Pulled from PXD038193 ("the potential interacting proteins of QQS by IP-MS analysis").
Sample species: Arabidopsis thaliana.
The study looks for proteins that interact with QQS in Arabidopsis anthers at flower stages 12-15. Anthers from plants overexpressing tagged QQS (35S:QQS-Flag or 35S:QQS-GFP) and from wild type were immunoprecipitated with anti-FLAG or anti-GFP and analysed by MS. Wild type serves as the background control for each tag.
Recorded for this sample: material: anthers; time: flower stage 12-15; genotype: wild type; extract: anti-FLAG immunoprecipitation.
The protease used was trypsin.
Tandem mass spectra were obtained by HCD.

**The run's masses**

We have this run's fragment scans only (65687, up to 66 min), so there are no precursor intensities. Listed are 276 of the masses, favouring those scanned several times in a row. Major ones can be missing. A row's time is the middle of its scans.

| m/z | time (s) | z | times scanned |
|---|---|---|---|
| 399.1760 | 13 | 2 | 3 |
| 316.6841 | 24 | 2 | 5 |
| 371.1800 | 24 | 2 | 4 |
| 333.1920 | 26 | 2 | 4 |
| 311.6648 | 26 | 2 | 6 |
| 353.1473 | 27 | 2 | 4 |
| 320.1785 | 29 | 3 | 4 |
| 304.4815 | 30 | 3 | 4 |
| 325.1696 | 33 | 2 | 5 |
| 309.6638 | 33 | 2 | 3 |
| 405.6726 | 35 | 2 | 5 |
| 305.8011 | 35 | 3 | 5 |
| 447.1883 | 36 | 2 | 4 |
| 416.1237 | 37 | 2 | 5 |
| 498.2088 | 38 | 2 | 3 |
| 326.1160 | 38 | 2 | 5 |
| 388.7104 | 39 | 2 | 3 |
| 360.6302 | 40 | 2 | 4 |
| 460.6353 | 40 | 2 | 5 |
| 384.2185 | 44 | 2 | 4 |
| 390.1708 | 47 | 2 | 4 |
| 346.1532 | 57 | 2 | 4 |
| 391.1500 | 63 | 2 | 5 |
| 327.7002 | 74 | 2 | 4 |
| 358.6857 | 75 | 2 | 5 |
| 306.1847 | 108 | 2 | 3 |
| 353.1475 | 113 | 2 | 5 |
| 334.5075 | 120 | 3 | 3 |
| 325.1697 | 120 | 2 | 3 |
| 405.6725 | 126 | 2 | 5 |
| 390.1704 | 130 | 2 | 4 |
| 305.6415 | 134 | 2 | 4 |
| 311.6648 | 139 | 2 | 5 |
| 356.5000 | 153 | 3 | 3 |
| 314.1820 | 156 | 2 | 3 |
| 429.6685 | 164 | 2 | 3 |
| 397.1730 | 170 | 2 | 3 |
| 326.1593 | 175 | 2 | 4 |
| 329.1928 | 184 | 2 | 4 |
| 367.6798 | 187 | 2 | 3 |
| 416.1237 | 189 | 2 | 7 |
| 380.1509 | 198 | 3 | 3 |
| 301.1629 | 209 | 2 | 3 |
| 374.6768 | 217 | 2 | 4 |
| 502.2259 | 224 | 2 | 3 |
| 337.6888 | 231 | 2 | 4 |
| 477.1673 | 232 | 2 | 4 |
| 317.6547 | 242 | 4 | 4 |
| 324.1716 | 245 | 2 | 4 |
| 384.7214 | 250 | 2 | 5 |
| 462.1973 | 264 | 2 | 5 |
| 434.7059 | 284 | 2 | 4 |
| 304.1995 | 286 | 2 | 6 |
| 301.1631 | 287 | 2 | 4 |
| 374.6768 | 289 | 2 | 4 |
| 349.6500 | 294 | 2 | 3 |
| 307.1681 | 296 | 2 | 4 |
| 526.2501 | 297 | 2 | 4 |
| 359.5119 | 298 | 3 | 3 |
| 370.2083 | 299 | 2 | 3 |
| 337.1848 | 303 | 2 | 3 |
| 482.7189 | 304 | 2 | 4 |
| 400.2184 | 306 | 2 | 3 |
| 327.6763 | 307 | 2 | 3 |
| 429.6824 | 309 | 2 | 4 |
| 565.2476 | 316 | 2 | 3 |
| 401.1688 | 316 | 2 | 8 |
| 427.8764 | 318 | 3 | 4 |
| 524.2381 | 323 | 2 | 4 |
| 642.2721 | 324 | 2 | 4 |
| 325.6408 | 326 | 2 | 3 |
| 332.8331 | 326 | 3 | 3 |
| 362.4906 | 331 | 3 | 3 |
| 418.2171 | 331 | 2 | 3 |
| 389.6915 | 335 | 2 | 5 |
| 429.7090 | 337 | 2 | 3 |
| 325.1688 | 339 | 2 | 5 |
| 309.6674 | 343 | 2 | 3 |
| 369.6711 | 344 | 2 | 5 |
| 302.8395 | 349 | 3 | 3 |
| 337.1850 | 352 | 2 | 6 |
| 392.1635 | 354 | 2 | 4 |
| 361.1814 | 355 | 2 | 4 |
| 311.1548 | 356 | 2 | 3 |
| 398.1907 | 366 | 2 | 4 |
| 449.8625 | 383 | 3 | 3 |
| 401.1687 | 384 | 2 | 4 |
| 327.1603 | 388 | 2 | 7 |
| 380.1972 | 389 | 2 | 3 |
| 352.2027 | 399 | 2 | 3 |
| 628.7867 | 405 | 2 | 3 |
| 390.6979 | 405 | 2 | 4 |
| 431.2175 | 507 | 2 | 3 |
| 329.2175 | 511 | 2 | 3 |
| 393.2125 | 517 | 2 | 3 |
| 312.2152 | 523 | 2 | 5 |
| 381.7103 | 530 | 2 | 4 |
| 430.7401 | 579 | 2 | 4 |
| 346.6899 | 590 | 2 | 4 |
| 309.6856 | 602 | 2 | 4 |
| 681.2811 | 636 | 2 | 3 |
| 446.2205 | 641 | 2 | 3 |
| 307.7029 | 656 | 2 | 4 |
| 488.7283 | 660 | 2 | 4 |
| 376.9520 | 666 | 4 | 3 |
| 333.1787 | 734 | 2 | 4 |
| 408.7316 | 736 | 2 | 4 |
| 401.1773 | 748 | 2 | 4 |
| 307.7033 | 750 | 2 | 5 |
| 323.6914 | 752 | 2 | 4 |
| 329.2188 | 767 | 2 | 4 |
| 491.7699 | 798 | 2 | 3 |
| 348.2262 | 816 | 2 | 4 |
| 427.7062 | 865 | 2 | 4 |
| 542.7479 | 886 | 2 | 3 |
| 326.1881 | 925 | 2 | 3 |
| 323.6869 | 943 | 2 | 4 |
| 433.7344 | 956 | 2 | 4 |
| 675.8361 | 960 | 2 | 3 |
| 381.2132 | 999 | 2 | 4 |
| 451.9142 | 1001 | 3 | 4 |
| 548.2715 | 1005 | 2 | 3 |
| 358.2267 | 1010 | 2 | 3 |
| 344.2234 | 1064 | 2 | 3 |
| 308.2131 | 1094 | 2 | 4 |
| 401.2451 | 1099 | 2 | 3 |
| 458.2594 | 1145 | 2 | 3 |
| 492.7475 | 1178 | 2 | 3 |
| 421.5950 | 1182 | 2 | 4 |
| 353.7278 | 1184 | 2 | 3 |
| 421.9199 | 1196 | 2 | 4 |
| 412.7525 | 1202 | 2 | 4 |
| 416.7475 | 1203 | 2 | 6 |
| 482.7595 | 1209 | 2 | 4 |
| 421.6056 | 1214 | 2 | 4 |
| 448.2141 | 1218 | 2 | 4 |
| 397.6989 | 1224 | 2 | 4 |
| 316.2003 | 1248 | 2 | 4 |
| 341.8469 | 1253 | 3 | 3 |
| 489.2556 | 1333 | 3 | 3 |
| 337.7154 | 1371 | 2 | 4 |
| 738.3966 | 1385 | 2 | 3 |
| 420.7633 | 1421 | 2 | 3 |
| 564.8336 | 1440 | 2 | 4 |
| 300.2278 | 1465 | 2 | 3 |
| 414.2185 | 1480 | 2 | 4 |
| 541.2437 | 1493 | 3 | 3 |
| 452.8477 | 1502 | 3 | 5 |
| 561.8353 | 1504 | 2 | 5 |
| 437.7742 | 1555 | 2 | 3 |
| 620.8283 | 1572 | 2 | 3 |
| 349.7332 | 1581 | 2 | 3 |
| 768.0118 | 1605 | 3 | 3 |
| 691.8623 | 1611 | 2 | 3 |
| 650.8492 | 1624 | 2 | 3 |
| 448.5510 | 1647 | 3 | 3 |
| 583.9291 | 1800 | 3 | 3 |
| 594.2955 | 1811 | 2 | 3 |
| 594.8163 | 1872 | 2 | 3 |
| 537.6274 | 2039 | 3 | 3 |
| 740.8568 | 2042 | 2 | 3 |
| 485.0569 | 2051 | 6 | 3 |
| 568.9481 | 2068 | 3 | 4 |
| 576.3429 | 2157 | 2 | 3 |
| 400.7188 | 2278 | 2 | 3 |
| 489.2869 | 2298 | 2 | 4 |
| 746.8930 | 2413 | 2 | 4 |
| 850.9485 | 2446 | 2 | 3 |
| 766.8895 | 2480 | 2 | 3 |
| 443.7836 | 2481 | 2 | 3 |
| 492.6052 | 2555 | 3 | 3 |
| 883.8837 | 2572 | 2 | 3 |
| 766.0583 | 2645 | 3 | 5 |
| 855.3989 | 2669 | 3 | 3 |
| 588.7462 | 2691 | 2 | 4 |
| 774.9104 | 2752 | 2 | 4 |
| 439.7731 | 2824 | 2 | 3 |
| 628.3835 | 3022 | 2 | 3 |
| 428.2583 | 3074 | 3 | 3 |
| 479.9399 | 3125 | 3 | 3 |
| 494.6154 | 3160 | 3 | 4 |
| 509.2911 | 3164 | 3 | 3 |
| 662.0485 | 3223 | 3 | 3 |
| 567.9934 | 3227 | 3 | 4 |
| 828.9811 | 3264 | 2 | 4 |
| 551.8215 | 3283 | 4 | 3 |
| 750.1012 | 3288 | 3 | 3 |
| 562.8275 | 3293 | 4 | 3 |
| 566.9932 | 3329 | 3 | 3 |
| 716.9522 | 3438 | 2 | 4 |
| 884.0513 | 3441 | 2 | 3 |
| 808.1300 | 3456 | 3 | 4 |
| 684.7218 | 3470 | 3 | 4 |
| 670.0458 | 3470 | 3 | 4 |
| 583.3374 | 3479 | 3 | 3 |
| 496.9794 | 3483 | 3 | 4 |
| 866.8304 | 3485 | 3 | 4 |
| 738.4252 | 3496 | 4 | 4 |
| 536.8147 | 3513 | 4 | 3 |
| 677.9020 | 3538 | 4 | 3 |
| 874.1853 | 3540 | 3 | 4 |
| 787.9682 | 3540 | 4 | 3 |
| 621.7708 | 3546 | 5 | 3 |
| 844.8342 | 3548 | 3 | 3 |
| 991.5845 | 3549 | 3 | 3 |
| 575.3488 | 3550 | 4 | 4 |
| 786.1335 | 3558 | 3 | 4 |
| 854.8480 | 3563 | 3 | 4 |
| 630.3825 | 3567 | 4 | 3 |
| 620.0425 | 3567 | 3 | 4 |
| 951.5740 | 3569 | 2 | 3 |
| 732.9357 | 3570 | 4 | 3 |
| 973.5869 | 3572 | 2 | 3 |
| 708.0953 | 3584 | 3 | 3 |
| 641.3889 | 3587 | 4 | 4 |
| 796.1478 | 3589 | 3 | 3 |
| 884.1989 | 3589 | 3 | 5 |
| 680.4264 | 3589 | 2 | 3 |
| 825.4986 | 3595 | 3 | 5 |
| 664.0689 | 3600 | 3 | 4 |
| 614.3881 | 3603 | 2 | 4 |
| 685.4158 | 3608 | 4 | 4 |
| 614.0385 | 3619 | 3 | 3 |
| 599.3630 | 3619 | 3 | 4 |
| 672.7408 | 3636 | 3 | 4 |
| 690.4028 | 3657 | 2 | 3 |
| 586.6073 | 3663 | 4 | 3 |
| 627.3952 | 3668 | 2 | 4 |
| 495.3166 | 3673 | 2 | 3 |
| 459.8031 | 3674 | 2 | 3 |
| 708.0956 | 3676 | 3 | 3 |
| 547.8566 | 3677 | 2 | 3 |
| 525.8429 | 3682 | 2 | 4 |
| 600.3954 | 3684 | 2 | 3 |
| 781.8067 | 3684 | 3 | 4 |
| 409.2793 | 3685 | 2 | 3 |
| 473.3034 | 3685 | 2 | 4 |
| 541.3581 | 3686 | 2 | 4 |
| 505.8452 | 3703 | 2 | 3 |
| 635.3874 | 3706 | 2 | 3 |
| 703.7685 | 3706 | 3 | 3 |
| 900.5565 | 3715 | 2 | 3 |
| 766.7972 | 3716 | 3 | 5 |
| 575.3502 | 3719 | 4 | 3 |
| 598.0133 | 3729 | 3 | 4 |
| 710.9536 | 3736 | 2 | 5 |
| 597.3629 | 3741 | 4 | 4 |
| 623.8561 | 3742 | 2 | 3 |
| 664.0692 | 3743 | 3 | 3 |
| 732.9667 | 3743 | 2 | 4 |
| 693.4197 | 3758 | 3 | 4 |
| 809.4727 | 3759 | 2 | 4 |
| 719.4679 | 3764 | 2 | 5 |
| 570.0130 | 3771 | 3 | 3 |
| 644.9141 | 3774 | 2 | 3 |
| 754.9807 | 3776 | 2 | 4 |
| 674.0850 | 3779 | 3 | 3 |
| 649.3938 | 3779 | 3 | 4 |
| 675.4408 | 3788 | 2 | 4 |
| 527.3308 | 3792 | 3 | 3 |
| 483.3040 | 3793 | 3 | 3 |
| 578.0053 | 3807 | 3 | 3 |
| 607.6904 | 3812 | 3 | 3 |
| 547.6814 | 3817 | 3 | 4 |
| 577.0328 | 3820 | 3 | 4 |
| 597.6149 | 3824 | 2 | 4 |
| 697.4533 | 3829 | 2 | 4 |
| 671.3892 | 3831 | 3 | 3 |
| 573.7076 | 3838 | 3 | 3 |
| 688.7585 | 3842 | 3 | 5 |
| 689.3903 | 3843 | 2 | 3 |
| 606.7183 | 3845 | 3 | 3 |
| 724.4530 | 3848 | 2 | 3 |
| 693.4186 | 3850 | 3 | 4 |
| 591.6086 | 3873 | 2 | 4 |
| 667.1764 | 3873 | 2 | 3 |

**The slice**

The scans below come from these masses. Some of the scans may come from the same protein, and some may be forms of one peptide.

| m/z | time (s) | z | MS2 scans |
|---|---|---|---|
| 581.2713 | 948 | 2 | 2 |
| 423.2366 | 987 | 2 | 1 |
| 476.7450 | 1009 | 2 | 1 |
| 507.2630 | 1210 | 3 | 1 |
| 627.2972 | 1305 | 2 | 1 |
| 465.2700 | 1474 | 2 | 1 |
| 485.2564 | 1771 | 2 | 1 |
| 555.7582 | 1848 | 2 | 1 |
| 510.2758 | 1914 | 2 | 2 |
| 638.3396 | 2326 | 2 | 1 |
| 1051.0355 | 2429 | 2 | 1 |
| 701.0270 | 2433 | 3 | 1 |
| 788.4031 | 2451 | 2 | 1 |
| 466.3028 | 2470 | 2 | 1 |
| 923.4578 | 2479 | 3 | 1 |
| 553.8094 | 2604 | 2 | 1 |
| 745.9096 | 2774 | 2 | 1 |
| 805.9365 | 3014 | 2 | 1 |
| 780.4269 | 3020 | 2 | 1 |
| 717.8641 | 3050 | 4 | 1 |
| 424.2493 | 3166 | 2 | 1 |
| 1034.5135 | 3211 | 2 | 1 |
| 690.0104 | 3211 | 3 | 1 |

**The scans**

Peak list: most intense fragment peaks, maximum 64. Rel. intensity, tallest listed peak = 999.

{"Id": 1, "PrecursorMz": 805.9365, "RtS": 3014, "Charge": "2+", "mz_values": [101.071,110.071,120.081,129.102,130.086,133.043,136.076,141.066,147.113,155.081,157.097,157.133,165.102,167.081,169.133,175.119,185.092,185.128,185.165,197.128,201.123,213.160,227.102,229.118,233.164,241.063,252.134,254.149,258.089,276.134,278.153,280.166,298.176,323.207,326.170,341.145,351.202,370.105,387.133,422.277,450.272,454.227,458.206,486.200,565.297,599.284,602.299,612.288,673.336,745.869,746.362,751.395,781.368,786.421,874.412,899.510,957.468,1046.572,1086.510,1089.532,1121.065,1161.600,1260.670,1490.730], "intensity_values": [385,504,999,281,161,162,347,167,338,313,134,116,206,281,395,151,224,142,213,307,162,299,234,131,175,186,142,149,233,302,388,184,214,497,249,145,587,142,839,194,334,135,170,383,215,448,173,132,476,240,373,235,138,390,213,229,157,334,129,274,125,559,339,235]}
Sequence: PGPVVDFLIANQNAR (prob. 99%)
Protein: Protein argonaute 4 (AGO4, Q9ZVD5)
Explained peaks: 120.081 imm F; 351.202 b4; 1161.600 y10; 323.207 a4; 673.336 y6; 786.421 y7; 101.071 imm Q; 1260.670 y11; 450.272 b5; 1046.572 y9; 155.081 b2; 899.510 y8; 565.297 b6; 422.277 a5; 602.299 y5; 175.119 y1; 254.149 int GPV; 252.134 b3

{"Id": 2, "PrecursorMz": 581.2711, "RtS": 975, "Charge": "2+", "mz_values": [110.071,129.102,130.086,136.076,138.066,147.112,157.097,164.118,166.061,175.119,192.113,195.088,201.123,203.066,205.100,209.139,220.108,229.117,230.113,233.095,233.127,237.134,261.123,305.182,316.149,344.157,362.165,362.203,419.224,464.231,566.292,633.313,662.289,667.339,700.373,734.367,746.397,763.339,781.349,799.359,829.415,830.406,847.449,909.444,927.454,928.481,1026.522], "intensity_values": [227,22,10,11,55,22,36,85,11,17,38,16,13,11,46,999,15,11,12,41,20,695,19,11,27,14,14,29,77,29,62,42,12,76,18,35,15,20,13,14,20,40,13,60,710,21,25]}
Sequence: DGDQLGGC(cam)AIR (prob. 45%)
Protein: N-acyl-aliphatic-L-amino acid amidohydrolase (F20D10.340, Q9SZM2), if the peptide is right
Explained peaks: 633.313 y6; 175.119 y1; 746.397 y7

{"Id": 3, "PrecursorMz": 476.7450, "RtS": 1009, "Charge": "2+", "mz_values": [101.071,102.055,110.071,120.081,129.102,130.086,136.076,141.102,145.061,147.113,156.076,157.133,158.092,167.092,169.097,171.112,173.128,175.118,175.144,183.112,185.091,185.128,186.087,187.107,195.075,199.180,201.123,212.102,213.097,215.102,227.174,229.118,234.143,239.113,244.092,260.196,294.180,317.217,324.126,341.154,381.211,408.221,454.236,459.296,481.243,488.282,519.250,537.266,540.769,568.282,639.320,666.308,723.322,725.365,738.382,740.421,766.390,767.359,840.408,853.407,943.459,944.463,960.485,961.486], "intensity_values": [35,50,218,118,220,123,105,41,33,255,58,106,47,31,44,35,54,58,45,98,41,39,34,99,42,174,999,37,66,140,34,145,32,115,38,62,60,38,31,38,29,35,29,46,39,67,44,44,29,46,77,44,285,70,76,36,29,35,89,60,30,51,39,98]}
Sequence: VDVANLQGH (prob. 99%)
Protein: Protein argonaute 4 (AGO4, Q9ZVD5)
Explained peaks: 110.071 imm H; 215.102 b2; 187.107 a2; 639.320 y6; 738.382 y7; 213.097 y2; 853.407 y8; 156.076 y1; 568.282 y5; 481.243 b5-H2O; 341.154 y3; 101.071 imm Q; 324.126 y3-NH3; 454.236 y4

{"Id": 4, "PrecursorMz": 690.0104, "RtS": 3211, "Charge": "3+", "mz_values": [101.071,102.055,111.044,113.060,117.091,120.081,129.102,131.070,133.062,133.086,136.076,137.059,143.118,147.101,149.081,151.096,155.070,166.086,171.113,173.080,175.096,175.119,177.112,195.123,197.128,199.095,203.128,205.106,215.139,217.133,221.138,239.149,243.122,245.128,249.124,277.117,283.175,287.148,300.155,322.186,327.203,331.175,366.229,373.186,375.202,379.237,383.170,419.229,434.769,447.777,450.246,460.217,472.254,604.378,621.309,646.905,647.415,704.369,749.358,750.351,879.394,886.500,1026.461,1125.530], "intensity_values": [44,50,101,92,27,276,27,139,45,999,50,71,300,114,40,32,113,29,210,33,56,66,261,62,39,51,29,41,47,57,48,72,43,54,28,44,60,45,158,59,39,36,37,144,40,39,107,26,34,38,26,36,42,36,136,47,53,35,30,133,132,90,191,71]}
Sequence: GIEIASPFQVFEEGNQFR (prob. 99%)
Protein: Protein argonaute 4 (AGO4, Q9ZVD5)
Explained peaks: 143.118 a2; 120.081 imm F; 171.113 b2; 1026.461 y8; 300.155 b3; 373.186 int PFQ; 621.309 y5; 750.351 y6; 879.394 y7; 1125.530 y9; 175.119 y1; 322.186 y2; 102.055 imm E; 101.071 imm Q; 472.254 int PFQV; 375.202 int FQV; 460.217 int SPFQ; 749.358 y12 2+; 450.246 y3

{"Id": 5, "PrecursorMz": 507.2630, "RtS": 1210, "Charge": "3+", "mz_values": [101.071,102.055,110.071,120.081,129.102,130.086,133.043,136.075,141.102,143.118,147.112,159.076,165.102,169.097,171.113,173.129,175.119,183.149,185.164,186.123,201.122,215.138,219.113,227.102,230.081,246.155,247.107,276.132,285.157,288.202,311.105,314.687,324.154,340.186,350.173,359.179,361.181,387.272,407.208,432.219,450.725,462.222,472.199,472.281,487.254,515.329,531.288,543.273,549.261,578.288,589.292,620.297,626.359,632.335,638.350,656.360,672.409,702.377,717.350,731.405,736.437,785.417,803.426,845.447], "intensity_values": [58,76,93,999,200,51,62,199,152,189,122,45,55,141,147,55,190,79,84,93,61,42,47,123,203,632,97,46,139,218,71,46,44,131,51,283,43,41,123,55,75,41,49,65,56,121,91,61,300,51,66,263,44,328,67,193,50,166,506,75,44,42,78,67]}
Sequence: TSKPEIFPASTDAR (prob. 99%)
Protein: N-acyl-aliphatic-L-amino acid amidohydrolase (F20D10.340, Q9SZM2)
Explained peaks: 120.081 imm F; 246.155 y2; 717.350 y7; 549.261 y5; 359.179 y7 2+; 620.297 y6; 656.360 b6; 175.119 y1; 141.102 int PA-CO; 169.097 int PA; 340.186 int PEI; 227.102 int PE; 803.426 b7; 102.055 imm E; 638.350 b6-H2O; 543.273 b5; 487.254 int PEIF; 350.173 y7-H2O 2+; 472.199 int PASTD; 159.076 int AS; 361.181 y3; 785.417 b7-H2O

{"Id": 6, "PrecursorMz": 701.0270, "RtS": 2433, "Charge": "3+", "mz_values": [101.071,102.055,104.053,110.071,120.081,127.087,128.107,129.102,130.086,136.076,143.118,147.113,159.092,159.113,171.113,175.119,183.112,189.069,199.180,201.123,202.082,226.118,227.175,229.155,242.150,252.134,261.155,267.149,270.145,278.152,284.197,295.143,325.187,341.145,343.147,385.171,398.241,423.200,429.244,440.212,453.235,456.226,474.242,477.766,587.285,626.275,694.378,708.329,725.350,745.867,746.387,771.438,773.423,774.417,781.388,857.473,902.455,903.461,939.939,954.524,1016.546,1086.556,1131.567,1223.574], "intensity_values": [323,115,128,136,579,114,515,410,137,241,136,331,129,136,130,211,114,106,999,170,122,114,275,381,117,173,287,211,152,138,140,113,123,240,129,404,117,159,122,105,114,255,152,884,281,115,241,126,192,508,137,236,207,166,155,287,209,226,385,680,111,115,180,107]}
Sequence: FFQPTSPENVPPGTIIDNK (prob. 90%)
Protein: Protein argonaute 4 (AGO4, Q9ZVD5)
Explained peaks: 477.766 y9 2+; 954.524 y9; 120.081 imm F; 129.102 y1-H2O; 147.113 y1; 101.071 imm Q; 261.155 y2; 857.473 y8; 341.145 int PEN; 267.149 a2; 252.134 int PPG; 423.200 b3; 130.086 y1-NH3; 708.329 b6; 429.244 y8 2+; 102.055 imm E; 626.275 int PTSPEN; 295.143 b2; 440.212 int PENV

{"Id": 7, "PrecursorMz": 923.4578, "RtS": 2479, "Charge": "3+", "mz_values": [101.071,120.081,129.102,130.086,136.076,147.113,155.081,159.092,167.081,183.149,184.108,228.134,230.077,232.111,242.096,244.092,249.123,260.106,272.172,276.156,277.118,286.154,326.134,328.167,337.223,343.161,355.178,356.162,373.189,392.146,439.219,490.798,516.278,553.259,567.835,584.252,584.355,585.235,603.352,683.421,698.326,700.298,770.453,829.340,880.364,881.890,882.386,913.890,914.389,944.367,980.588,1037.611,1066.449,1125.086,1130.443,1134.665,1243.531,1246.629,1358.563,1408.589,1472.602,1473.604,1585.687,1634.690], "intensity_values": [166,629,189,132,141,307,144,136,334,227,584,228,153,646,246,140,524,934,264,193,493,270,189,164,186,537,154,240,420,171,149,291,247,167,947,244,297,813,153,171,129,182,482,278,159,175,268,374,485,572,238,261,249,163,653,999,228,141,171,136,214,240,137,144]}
Sequence: FEDQSETSSSHGGITAPGPISVAQLPR (prob. 90%)
Protein: Protein argonaute 4 (AGO4, Q9ZVD5)
Explained peaks: 1134.665 y11; 567.835 y11 2+; 120.081 imm F; 249.123 a2; 277.118 b2; 770.453 y7; 584.355 y5; 490.798 y9 2+; 272.172 y2; 1037.611 y10; 980.588 y9; 228.134 int GGI; 392.146 b3; 683.421 y6; 101.071 imm Q; 1125.086 y23 2+; 603.352 y12 2+; 1634.690 b16; 1246.629 y25 2+
Probably co-isolated: QMINDLWDEM(ox)NYEK/2 at m/z 922.89, with 147.113 y1; 260.106 b2; 276.156 y2; 373.189 b3; 439.219 y3; 553.259 y4; 700.298 y5; 829.340 y6; 944.367 y7; 1130.443 y8; 1243.531 y9; 1358.563 y10; 1472.602 y11; 1585.687 y12

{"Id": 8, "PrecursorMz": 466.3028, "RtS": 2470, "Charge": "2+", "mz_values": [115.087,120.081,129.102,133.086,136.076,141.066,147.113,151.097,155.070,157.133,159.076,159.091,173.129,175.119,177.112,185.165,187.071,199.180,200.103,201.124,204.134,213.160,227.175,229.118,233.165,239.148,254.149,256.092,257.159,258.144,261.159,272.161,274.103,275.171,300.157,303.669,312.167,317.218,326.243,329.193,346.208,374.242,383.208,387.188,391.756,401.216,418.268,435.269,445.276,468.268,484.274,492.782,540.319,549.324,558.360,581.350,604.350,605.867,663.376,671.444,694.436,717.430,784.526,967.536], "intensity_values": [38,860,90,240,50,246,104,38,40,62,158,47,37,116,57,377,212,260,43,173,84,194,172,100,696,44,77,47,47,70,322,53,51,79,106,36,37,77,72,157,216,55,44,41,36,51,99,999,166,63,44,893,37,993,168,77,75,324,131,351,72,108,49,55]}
Sequence: FLLLVAQK (prob. 99%)
Protein: Protein argonaute 4 (AGO4, Q9ZVD5)
Explained peaks: 120.081 imm F; 233.165 a2; 671.444 y6; 261.159 b2; 346.208 y3; 558.360 y5; 445.276 y4; 147.113 y1; 129.102 y1-H2O; 275.171 y2; 258.144 y2-NH3; 374.242 b3; 784.526 y7; 257.159 y2-H2O
Probably co-isolated: VIIWTIGK/2 at m/z 465.30, with 204.134 y2; 213.160 b2; 317.218 y3; 326.243 b3; 418.268 y4; 717.430 y6

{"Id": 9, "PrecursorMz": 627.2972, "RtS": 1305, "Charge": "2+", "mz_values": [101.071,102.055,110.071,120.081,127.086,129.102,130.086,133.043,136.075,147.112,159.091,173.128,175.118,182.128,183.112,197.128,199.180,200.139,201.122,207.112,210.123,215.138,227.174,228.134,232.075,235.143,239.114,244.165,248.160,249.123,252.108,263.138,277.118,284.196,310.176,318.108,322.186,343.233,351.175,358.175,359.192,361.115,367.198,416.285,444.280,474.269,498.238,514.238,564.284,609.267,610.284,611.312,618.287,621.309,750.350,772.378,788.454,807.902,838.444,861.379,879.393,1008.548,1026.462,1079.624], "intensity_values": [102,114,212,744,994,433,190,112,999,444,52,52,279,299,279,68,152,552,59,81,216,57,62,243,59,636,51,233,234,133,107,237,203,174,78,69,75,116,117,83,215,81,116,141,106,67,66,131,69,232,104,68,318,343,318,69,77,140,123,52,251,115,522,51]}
Compared with scan 4, the neutral mass is about 814.43 Da lighter. Shared peaks include scan 4's y1, y2, y5, y6, y7 and y8.
Sequence: QVFEEGNQFR (prob. 99%)
Protein: Protein argonaute 4 (AGO4, Q9ZVD5)
Explained peaks: 120.081 imm F; 200.139 a2; 1026.462 y8; 621.309 y5; 618.287 parent-H2O 2+; 750.350 y6; 175.118 y1; 879.393 y7; 228.134 b2; 210.123 b2-H2O; 102.055 imm E; 101.071 a1; 358.175 b3-NH3; 322.186 y2; 564.284 y4; 861.379 y7-H2O

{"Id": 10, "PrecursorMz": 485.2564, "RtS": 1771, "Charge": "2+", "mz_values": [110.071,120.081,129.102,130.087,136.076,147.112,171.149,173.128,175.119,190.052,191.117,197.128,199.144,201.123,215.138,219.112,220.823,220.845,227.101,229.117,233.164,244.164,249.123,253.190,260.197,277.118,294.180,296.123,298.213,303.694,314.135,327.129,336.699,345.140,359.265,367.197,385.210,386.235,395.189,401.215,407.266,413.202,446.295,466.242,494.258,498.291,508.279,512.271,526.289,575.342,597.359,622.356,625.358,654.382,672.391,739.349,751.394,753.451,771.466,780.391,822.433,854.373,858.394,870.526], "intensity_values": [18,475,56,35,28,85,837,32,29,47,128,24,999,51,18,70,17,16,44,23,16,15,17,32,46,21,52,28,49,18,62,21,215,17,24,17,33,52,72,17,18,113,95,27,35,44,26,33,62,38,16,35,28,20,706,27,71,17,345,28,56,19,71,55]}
Sequence: FAESQLFK (prob. 99%)
Protein: N-acyl-aliphatic-L-amino acid amidohydrolase (F20D10.340, Q9SZM2)
Explained peaks: 120.081 imm F; 191.117 a2; 147.112 y1; 751.394 y6; 219.112 b2; 822.433 y7; 129.102 y1-H2O; 294.180 y2; 130.087 y1-NH3; 622.356 y5; 407.266 y3; 367.197 y6-H2O 2+

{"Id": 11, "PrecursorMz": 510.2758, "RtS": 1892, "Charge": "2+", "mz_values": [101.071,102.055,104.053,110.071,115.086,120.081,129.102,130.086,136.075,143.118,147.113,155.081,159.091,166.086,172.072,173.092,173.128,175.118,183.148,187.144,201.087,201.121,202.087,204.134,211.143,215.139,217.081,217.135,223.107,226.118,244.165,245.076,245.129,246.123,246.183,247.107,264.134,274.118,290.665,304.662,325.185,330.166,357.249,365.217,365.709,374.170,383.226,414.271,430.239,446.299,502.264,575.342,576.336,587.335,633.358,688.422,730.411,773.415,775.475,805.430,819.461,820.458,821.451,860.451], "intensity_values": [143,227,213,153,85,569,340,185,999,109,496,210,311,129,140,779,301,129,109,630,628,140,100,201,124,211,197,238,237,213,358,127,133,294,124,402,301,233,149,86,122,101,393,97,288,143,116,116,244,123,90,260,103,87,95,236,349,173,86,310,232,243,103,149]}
Sequence: AEMIESLVK (prob. 99%)
Protein: Protein argonaute 4 (AGO4, Q9ZVD5)
Explained peaks: 173.092 a2; 201.087 b2; 147.113 y1; 129.102 y1-H2O; 575.342 y5; 820.458 y7 isotope; 688.422 y6; 819.461 y7; 102.055 imm E; 104.053 imm M; 215.139 y4-NH3 2+; 130.086 y1-NH3; 246.183 y2; 446.299 y4; 330.166 int IES

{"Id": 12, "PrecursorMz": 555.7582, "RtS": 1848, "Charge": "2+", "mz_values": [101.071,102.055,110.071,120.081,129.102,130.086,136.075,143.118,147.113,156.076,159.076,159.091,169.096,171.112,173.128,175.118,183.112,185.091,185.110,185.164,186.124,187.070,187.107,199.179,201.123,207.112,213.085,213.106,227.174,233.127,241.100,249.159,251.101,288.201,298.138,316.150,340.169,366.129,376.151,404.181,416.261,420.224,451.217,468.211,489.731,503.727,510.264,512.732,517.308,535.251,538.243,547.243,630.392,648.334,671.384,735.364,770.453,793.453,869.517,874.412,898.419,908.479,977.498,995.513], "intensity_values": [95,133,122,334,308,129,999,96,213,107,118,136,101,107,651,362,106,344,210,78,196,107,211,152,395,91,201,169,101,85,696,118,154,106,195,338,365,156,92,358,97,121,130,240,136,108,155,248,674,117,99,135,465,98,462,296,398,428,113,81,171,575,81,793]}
Sequence: DPYSIDWSK (prob. 99%)
Protein: Protein argonaute 4 (AGO4, Q9ZVD5)
Explained peaks: 136.075 imm Y; 185.091 a2; 316.150 int SID; 129.102 y1-H2O; 735.364 y6; 147.113 y1; 213.085 b2; 298.138 int SID-H2O; 898.419 y7; 159.091 imm W; 489.731 y8-NH3 2+; 547.243 parent-NH3 2+; 130.086 y1-NH3; 420.224 y3; 535.251 y4; 648.334 y5; 376.151 b3

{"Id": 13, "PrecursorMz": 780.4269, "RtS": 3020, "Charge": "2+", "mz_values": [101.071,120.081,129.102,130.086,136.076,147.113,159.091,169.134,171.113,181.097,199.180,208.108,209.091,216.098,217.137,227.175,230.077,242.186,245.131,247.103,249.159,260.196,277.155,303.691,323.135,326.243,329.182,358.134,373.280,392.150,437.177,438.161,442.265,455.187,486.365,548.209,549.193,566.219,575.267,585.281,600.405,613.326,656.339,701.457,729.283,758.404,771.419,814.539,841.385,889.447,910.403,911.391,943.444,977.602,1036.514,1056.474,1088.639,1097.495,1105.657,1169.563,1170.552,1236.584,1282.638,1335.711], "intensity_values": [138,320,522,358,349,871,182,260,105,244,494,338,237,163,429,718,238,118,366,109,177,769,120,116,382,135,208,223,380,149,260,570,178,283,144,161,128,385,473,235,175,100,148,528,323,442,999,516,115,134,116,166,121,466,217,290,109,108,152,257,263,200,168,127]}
Sequence: QPNDQYLTNLLLK (prob. 99%)
Protein: Protein argonaute 4 (AGO4, Q9ZVD5)
Explained peaks: 771.419 parent-H2O 2+; 147.113 y1; 260.196 y2; 227.175 int LL; 438.161 b4-NH3; 701.457 y6; 129.102 y1-H2O; 814.539 y7; 199.180 int LL-CO; 977.602 y8; 566.219 b5-NH3; 323.135 b3-NH3; 373.280 y3; 130.086 y1-NH3; 136.076 imm Y; 208.108 b2-H2O; 729.283 b6-NH3; 1056.474 b9-H2O; 455.187 b4; 437.177 b4-H2O; 1169.563 b10-H2O; 230.077 int ND; 209.091 b2-NH3; 358.134 int NDQ; 329.182 int LTN; 442.265 int LTNL; 249.159 int YL-CO; 600.405 y5; 1282.638 b11-H2O; 216.098 int TN; 1105.657 y9; 486.365 y4; 101.071 a1; 277.155 int YL; 242.186 y2-H2O; 841.385 b7-H2O; 1088.639 y9-NH3

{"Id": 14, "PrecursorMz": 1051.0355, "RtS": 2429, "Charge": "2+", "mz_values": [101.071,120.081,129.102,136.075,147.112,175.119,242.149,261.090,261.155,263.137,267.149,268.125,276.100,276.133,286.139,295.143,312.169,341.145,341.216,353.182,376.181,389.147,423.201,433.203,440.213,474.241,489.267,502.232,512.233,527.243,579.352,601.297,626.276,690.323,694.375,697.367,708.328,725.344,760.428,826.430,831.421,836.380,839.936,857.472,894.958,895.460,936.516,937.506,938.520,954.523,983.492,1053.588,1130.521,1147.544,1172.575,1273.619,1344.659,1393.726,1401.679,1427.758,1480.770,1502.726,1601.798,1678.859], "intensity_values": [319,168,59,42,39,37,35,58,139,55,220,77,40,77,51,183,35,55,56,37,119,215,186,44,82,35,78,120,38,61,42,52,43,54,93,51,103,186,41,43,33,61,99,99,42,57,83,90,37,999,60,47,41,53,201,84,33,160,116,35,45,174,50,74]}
Same neutral mass as scan 6, at another charge and at about the same time. Recurring here: scan 6's b2, b3, b6, y1, y2, y8 and y9.
Sequence: FFQPTSPENVPPGTIIDNK (prob. 99%)
Protein: Protein argonaute 4 (AGO4, Q9ZVD5)
Explained peaks: 954.523 y9; 101.071 imm Q; 267.149 a2; 423.201 b3; 295.143 b2; 120.081 imm F; 1393.726 y13; 261.155 y2; 376.181 y3; 708.328 b6; 857.472 y8; 839.936 y16 2+; 936.516 y9-H2O; 440.213 int PENV; 489.267 y4; 276.133 int FQ; 1678.859 y16; 129.102 y1-H2O; 895.460 y17-H2O 2+ isotope; 341.145 int PEN; 690.323 b6-H2O; 1147.544 b10; 697.367 y13 2+; 286.139 int PTS; 1053.588 y10; 1480.770 y14; 626.276 int PTSPEN; 894.958 y17-H2O 2+; 579.352 int PPGTII; 1130.521 b10-NH3; 147.112 y1; 512.233 int PTSPE; 353.182 int PPGT; 831.421 y16-NH3 2+

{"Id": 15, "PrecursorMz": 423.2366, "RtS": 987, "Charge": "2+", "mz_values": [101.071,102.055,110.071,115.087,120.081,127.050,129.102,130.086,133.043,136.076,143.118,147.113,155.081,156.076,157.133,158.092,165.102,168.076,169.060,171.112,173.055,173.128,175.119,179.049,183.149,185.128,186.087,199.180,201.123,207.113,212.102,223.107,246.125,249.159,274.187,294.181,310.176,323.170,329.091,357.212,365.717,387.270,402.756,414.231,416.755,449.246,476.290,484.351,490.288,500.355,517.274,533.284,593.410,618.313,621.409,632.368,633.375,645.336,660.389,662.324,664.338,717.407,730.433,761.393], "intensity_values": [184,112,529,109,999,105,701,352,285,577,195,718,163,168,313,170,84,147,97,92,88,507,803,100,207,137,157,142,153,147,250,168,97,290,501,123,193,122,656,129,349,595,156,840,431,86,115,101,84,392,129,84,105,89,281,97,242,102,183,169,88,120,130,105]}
Sequence: QGC(cam)LLVR (prob. 99%)
Protein: Protein argonaute 4 (AGO4, Q9ZVD5) (or a close relative)
Explained peaks: 414.231 parent-H2O 2+; 175.119 y1; 329.091 b3-NH3; 387.270 y3; 274.187 y2; 500.355 y4; 133.043 imm C(cam); 101.071 a1; 660.389 y5; 158.092 a2; 186.087 b2; 168.076 b2-H2O; 717.407 y6; 169.060 b2-NH3

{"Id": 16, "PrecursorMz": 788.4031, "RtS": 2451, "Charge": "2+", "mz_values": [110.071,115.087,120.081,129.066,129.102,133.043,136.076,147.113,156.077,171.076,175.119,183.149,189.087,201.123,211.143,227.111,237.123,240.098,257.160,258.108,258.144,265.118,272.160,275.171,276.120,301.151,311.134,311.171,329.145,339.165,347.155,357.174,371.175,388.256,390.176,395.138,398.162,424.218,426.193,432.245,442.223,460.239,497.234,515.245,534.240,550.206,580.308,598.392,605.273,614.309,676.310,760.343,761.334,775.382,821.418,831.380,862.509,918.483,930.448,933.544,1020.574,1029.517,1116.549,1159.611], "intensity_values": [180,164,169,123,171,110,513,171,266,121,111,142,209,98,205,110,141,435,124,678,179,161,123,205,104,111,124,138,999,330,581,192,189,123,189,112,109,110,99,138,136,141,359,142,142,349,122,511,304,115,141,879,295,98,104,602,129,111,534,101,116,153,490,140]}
Sequence: STSAISVVAPIC(cam)YAH (prob. 90%)
Protein: Protein argonaute 4 (AGO4, Q9ZVD5)
Explained peaks: 329.145 b4-H2O; 760.343 y6; 258.108 b3-H2O; 831.380 y7; 347.155 b4; 930.448 y8; 136.076 imm Y; 1116.549 y10; 550.206 y4; 605.273 int PIC(cam)YA; 156.077 y1; 189.087 b2; 211.143 int PI; 371.175 int PIC(cam); 390.176 y3; 110.071 imm H; 1029.517 y9; 183.149 int PI-CO; 534.240 int PIC(cam)Y; 460.239 b5; 432.245 a5; 272.160 int SAI; 171.076 b2-H2O; 395.138 int C(cam)YA; 133.043 imm C(cam); 227.111 y2; 276.120 b3; 201.123 int IS

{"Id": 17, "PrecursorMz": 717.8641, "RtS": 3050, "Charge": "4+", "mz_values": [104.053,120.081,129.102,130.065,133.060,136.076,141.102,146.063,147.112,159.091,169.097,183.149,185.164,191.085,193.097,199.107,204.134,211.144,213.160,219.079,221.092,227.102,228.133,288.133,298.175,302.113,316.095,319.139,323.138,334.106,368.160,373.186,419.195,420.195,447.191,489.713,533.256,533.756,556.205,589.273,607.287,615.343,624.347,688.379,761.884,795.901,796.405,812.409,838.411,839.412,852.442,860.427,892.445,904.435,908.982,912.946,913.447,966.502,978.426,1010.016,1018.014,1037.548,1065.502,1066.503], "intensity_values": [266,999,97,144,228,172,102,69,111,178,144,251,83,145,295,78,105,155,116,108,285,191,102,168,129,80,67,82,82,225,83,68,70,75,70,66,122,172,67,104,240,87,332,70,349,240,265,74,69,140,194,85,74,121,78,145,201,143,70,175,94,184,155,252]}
Sequence: AGVPAFGFSPISNTPSLLHDHNEYLGK (prob. 90%)
Protein: N-acyl-aliphatic-L-amino acid amidohydrolase (F20D10.340, Q9SZM2)
Explained peaks: 120.081 imm F; 761.884 y13 2+; 607.287 int PAFGFS; 913.447 b10-H2O; 136.076 imm Y; 912.946 y16 2+; 298.175 int SPI; 904.435 y16-NH3 2+; 147.112 y1; 204.134 y2; 228.133 b3; 129.102 y1-H2O; 1018.014 y18 2+; 860.427 y7; 812.409 y14 2+; 373.186 int PAFG

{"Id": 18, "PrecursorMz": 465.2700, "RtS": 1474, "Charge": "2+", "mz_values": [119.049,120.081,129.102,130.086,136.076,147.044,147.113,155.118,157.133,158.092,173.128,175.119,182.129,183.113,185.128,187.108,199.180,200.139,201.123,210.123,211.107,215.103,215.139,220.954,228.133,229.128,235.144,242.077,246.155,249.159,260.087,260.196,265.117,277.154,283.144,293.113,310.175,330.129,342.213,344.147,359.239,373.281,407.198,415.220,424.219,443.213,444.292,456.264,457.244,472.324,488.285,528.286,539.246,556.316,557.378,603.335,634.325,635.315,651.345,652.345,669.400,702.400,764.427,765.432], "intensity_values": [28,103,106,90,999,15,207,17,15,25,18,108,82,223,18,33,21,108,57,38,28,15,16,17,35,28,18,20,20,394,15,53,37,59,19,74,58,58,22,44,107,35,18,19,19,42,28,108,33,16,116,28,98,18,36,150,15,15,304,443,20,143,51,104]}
Sequence: QVVDDLIK (prob. 99%)
Protein: Protein argonaute 4 (AGO4, Q9ZVD5)
Explained peaks: 147.113 y1; 603.335 y5; 702.400 y6; 200.139 a2; 456.264 parent-H2O 2+; 129.102 y1-H2O; 539.246 b5-H2O; 130.086 y1-NH3; 330.129 int VDD; 310.175 b3-NH3; 260.196 y2; 344.147 int DDL; 443.213 int VDDL; 210.123 b2-H2O; 228.133 b2; 373.281 y3; 211.107 b2-NH3; 424.219 b4-H2O

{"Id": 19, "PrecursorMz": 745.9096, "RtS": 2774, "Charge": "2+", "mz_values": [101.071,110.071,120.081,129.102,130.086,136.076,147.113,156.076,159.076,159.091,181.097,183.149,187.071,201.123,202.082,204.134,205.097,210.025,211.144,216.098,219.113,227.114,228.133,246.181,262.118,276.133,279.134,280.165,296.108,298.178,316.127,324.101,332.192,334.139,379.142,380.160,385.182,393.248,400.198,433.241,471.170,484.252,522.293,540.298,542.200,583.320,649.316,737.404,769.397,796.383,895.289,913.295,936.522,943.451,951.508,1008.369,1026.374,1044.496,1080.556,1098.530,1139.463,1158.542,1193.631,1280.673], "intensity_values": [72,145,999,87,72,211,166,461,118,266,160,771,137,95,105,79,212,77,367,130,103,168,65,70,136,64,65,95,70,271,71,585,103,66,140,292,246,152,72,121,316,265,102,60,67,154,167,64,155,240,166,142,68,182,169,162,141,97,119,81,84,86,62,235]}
Sequence: PLSLESQTIEFVK (prob. 99%)
Protein: N-acyl-aliphatic-L-amino acid amidohydrolase (F20D10.340, Q9SZM2)
Explained peaks: 120.081 imm F; 183.149 a2; 211.144 b2; 298.178 b3; 1280.673 y11; 951.508 y8; 147.113 y1; 393.248 y3; 1080.556 y9; 522.293 y4; 280.165 b3-H2O; 129.102 y1-H2O; 101.071 imm Q; 130.086 y1-NH3; 246.181 y2; 737.404 parent-NH3 2+; 1193.631 y10; 540.298 b5

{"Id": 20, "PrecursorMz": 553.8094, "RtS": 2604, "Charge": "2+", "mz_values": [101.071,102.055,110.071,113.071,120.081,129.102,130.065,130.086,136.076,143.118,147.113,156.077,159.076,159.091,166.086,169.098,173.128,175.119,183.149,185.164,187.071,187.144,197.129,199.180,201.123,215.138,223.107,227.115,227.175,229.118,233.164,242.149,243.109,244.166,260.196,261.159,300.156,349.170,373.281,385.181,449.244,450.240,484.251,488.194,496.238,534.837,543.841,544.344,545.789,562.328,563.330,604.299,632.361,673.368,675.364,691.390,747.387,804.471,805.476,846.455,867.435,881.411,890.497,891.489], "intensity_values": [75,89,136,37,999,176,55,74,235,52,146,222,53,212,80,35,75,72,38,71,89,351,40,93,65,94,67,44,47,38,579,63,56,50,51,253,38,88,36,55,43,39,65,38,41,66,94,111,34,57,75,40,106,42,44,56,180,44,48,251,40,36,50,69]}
Sequence: FLVDGSDLLK (prob. 99%)
Protein: DNA-directed RNA polymerase V subunit 1 (NRPE1, Q5D869)
Explained peaks: 120.081 imm F; 233.164 a2; 261.159 b2; 846.455 y8; 747.387 y7; 129.102 y1-H2O; 147.113 y1; 632.361 y6; 130.086 y1-NH3; 260.196 y2; 373.281 y3

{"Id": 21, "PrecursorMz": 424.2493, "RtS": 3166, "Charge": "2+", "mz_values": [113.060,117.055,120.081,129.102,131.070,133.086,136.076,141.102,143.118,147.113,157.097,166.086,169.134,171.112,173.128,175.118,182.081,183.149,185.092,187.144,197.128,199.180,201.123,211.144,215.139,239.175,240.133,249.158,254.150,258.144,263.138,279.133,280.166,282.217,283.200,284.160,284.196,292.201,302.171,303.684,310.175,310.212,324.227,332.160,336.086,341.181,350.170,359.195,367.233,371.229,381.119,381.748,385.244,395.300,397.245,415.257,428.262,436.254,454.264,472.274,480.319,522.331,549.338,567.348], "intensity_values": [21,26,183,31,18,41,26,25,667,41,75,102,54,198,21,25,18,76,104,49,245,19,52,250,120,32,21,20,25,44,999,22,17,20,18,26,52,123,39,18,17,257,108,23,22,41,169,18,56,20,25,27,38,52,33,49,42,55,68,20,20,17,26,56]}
Sequence: YVLLDPK (prob. 90%)
Protein: Uncharacterized mitochondrial protein AtMg00740 (AtMg00740, P92515)
Explained peaks: 263.138 b2; 454.264 y4-H2O; 567.348 y5-H2O; 147.113 y1; 341.181 y3-H2O; 129.102 y1-H2O; 136.076 imm Y; 472.274 y4; 359.195 y3

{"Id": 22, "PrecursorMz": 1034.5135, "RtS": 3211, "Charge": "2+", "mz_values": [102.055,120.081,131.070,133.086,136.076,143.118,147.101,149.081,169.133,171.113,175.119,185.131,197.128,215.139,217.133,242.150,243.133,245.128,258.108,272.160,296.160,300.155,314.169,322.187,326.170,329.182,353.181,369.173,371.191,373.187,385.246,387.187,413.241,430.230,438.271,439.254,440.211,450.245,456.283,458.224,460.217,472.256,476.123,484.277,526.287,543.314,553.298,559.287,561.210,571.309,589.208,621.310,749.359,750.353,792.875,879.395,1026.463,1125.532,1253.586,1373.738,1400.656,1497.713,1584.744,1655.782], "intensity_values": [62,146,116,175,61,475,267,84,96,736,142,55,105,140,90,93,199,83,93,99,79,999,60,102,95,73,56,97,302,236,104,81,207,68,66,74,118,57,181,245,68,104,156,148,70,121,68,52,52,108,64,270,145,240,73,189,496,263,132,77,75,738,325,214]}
Same neutral mass as scan 4, in a different charge state and at about the same time. The peaks in common include that scan's y2, y3, y5, y6, y7, y8, y9 and y12 2+.
Sequence: GIEIASPFQVFEEGNQFR (prob. 99%)
Protein: Protein argonaute 4 (AGO4, Q9ZVD5)
Explained peaks: 300.155 b3; 1497.713 y12; 171.113 b2; 1026.463 y8; 143.118 a2; 1584.744 y13; 621.310 y5; 1125.532 y9; 750.353 y6; 373.187 int PFQ; 1655.782 y14; 413.241 b4; 243.133 int IE; 879.395 y7; 456.283 a5; 484.277 b5; 120.081 imm F; 749.359 y12 2+; 175.119 y1; 215.139 int IE-CO; 1253.586 y10; 543.314 a6; 571.309 b6; 472.256 int PFQV; 385.246 a4; 322.187 y2; 272.160 a3; 217.133 int PF-CO; 245.128 int PF; 296.160 int EIA-H2O; 1400.656 y11; 792.875 y13 2+; 460.217 int SPFQ; 553.298 b6-H2O; 102.055 imm E; 314.169 int EIA; 450.245 y3

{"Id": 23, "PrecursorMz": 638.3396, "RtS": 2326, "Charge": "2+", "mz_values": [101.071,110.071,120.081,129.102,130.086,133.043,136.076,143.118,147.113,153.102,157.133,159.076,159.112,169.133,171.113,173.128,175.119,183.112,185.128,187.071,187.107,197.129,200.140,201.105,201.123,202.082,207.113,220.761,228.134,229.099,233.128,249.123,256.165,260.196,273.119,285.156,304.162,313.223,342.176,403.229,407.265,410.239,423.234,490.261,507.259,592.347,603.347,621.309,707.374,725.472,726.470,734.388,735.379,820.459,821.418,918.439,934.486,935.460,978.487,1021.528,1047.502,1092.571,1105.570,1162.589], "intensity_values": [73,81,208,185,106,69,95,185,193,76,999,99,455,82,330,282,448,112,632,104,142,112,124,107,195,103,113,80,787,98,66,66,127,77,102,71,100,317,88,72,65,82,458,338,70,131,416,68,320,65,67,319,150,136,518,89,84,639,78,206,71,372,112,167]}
Sequence: LGGLNSMLSVER (prob. 99%)
Protein: Protein argonaute 4 (AGO4, Q9ZVD5)
Explained peaks: 228.134 b3; 935.460 y8; 821.418 y7; 175.119 y1; 603.347 y5; 490.261 y4; 171.113 b2; 734.388 y6; 143.118 a2; 1162.589 y11; 200.140 a3; 1105.570 y10; 304.162 y2; 918.439 y8-NH3; 342.176 int GGLN; 153.102 b2-H2O; 403.229 y3; 285.156 int GLN
Probably co-isolated: AIASNIDANFLK/2 at m/z 638.85, with 147.113 y1; 185.128 b2; 256.165 b3; 260.196 y2; 407.265 y3; 592.347 y5; 707.374 y6; 820.459 y7; 1021.528 y9; 1092.571 y10

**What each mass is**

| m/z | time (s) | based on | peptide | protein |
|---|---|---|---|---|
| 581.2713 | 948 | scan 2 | DGDQLGGC(cam)AIR (only a guess) | F20D10.340, if the peptide is right |
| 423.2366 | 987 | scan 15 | QGC(cam)LLVR | AGO4 (or a close relative) |
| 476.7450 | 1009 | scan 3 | VDVANLQGH | AGO4 |
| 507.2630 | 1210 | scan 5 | TSKPEIFPASTDAR | F20D10.340 |
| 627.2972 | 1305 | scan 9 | QVFEEGNQFR | AGO4 |
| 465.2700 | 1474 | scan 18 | QVVDDLIK | AGO4 |
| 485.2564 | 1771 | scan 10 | FAESQLFK | F20D10.340 |
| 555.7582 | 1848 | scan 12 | DPYSIDWSK | AGO4 |
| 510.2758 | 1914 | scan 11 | AEMIESLVK | AGO4 |
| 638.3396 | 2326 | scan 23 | LGGLNSMLSVER | AGO4 |
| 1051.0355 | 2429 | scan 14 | FFQPTSPENVPPGTIIDNK | AGO4 |
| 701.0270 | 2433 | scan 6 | FFQPTSPENVPPGTIIDNK | AGO4 |
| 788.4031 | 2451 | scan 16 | STSAISVVAPIC(cam)YAH | AGO4 |
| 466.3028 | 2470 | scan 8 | FLLLVAQK | AGO4 |
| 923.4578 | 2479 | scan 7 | FEDQSETSSSHGGITAPGPISVAQLPR | AGO4 |
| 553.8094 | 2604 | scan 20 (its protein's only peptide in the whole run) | FLVDGSDLLK | NRPE1 (rests on one peptide) |
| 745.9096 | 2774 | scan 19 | PLSLESQTIEFVK | F20D10.340 |
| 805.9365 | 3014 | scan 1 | PGPVVDFLIANQNAR | AGO4 |
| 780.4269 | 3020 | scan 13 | QPNDQYLTNLLLK | AGO4 |
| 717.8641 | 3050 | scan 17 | AGVPAFGFSPISNTPSLLHDHNEYLGK | F20D10.340 |
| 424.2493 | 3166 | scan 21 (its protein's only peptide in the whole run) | YVLLDPK | AtMg00740 (rests on one peptide) |
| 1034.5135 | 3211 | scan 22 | GIEIASPFQVFEEGNQFR | AGO4 |
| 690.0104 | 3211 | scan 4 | GIEIASPFQVFEEGNQFR | AGO4 |

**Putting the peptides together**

- Scans 1, 3, 4, 6, 7, 8, 9, 11, 12, 13, 14, 15, 16, 18, 22 and 23: 14 peptides of Protein argonaute 4 (AGO4, Q9ZVD5). These scans cover residues 78-86, 235-241, 290-313, 522-529, 535-552, 614-626, 631-642, 700-708, 775-782, 788-806, 860-874 and 886-912 of its 924 residues. 1 of the peptides could also come from a close relative.
- Scans 5, 10, 17 and 19: 4 peptides of N-acyl-aliphatic-L-amino acid amidohydrolase (F20D10.340, Q9SZM2). These scans cover residues 56-68, 170-177, 370-383 and 388-414 of its 753 residues. Scan 2 may belong here too.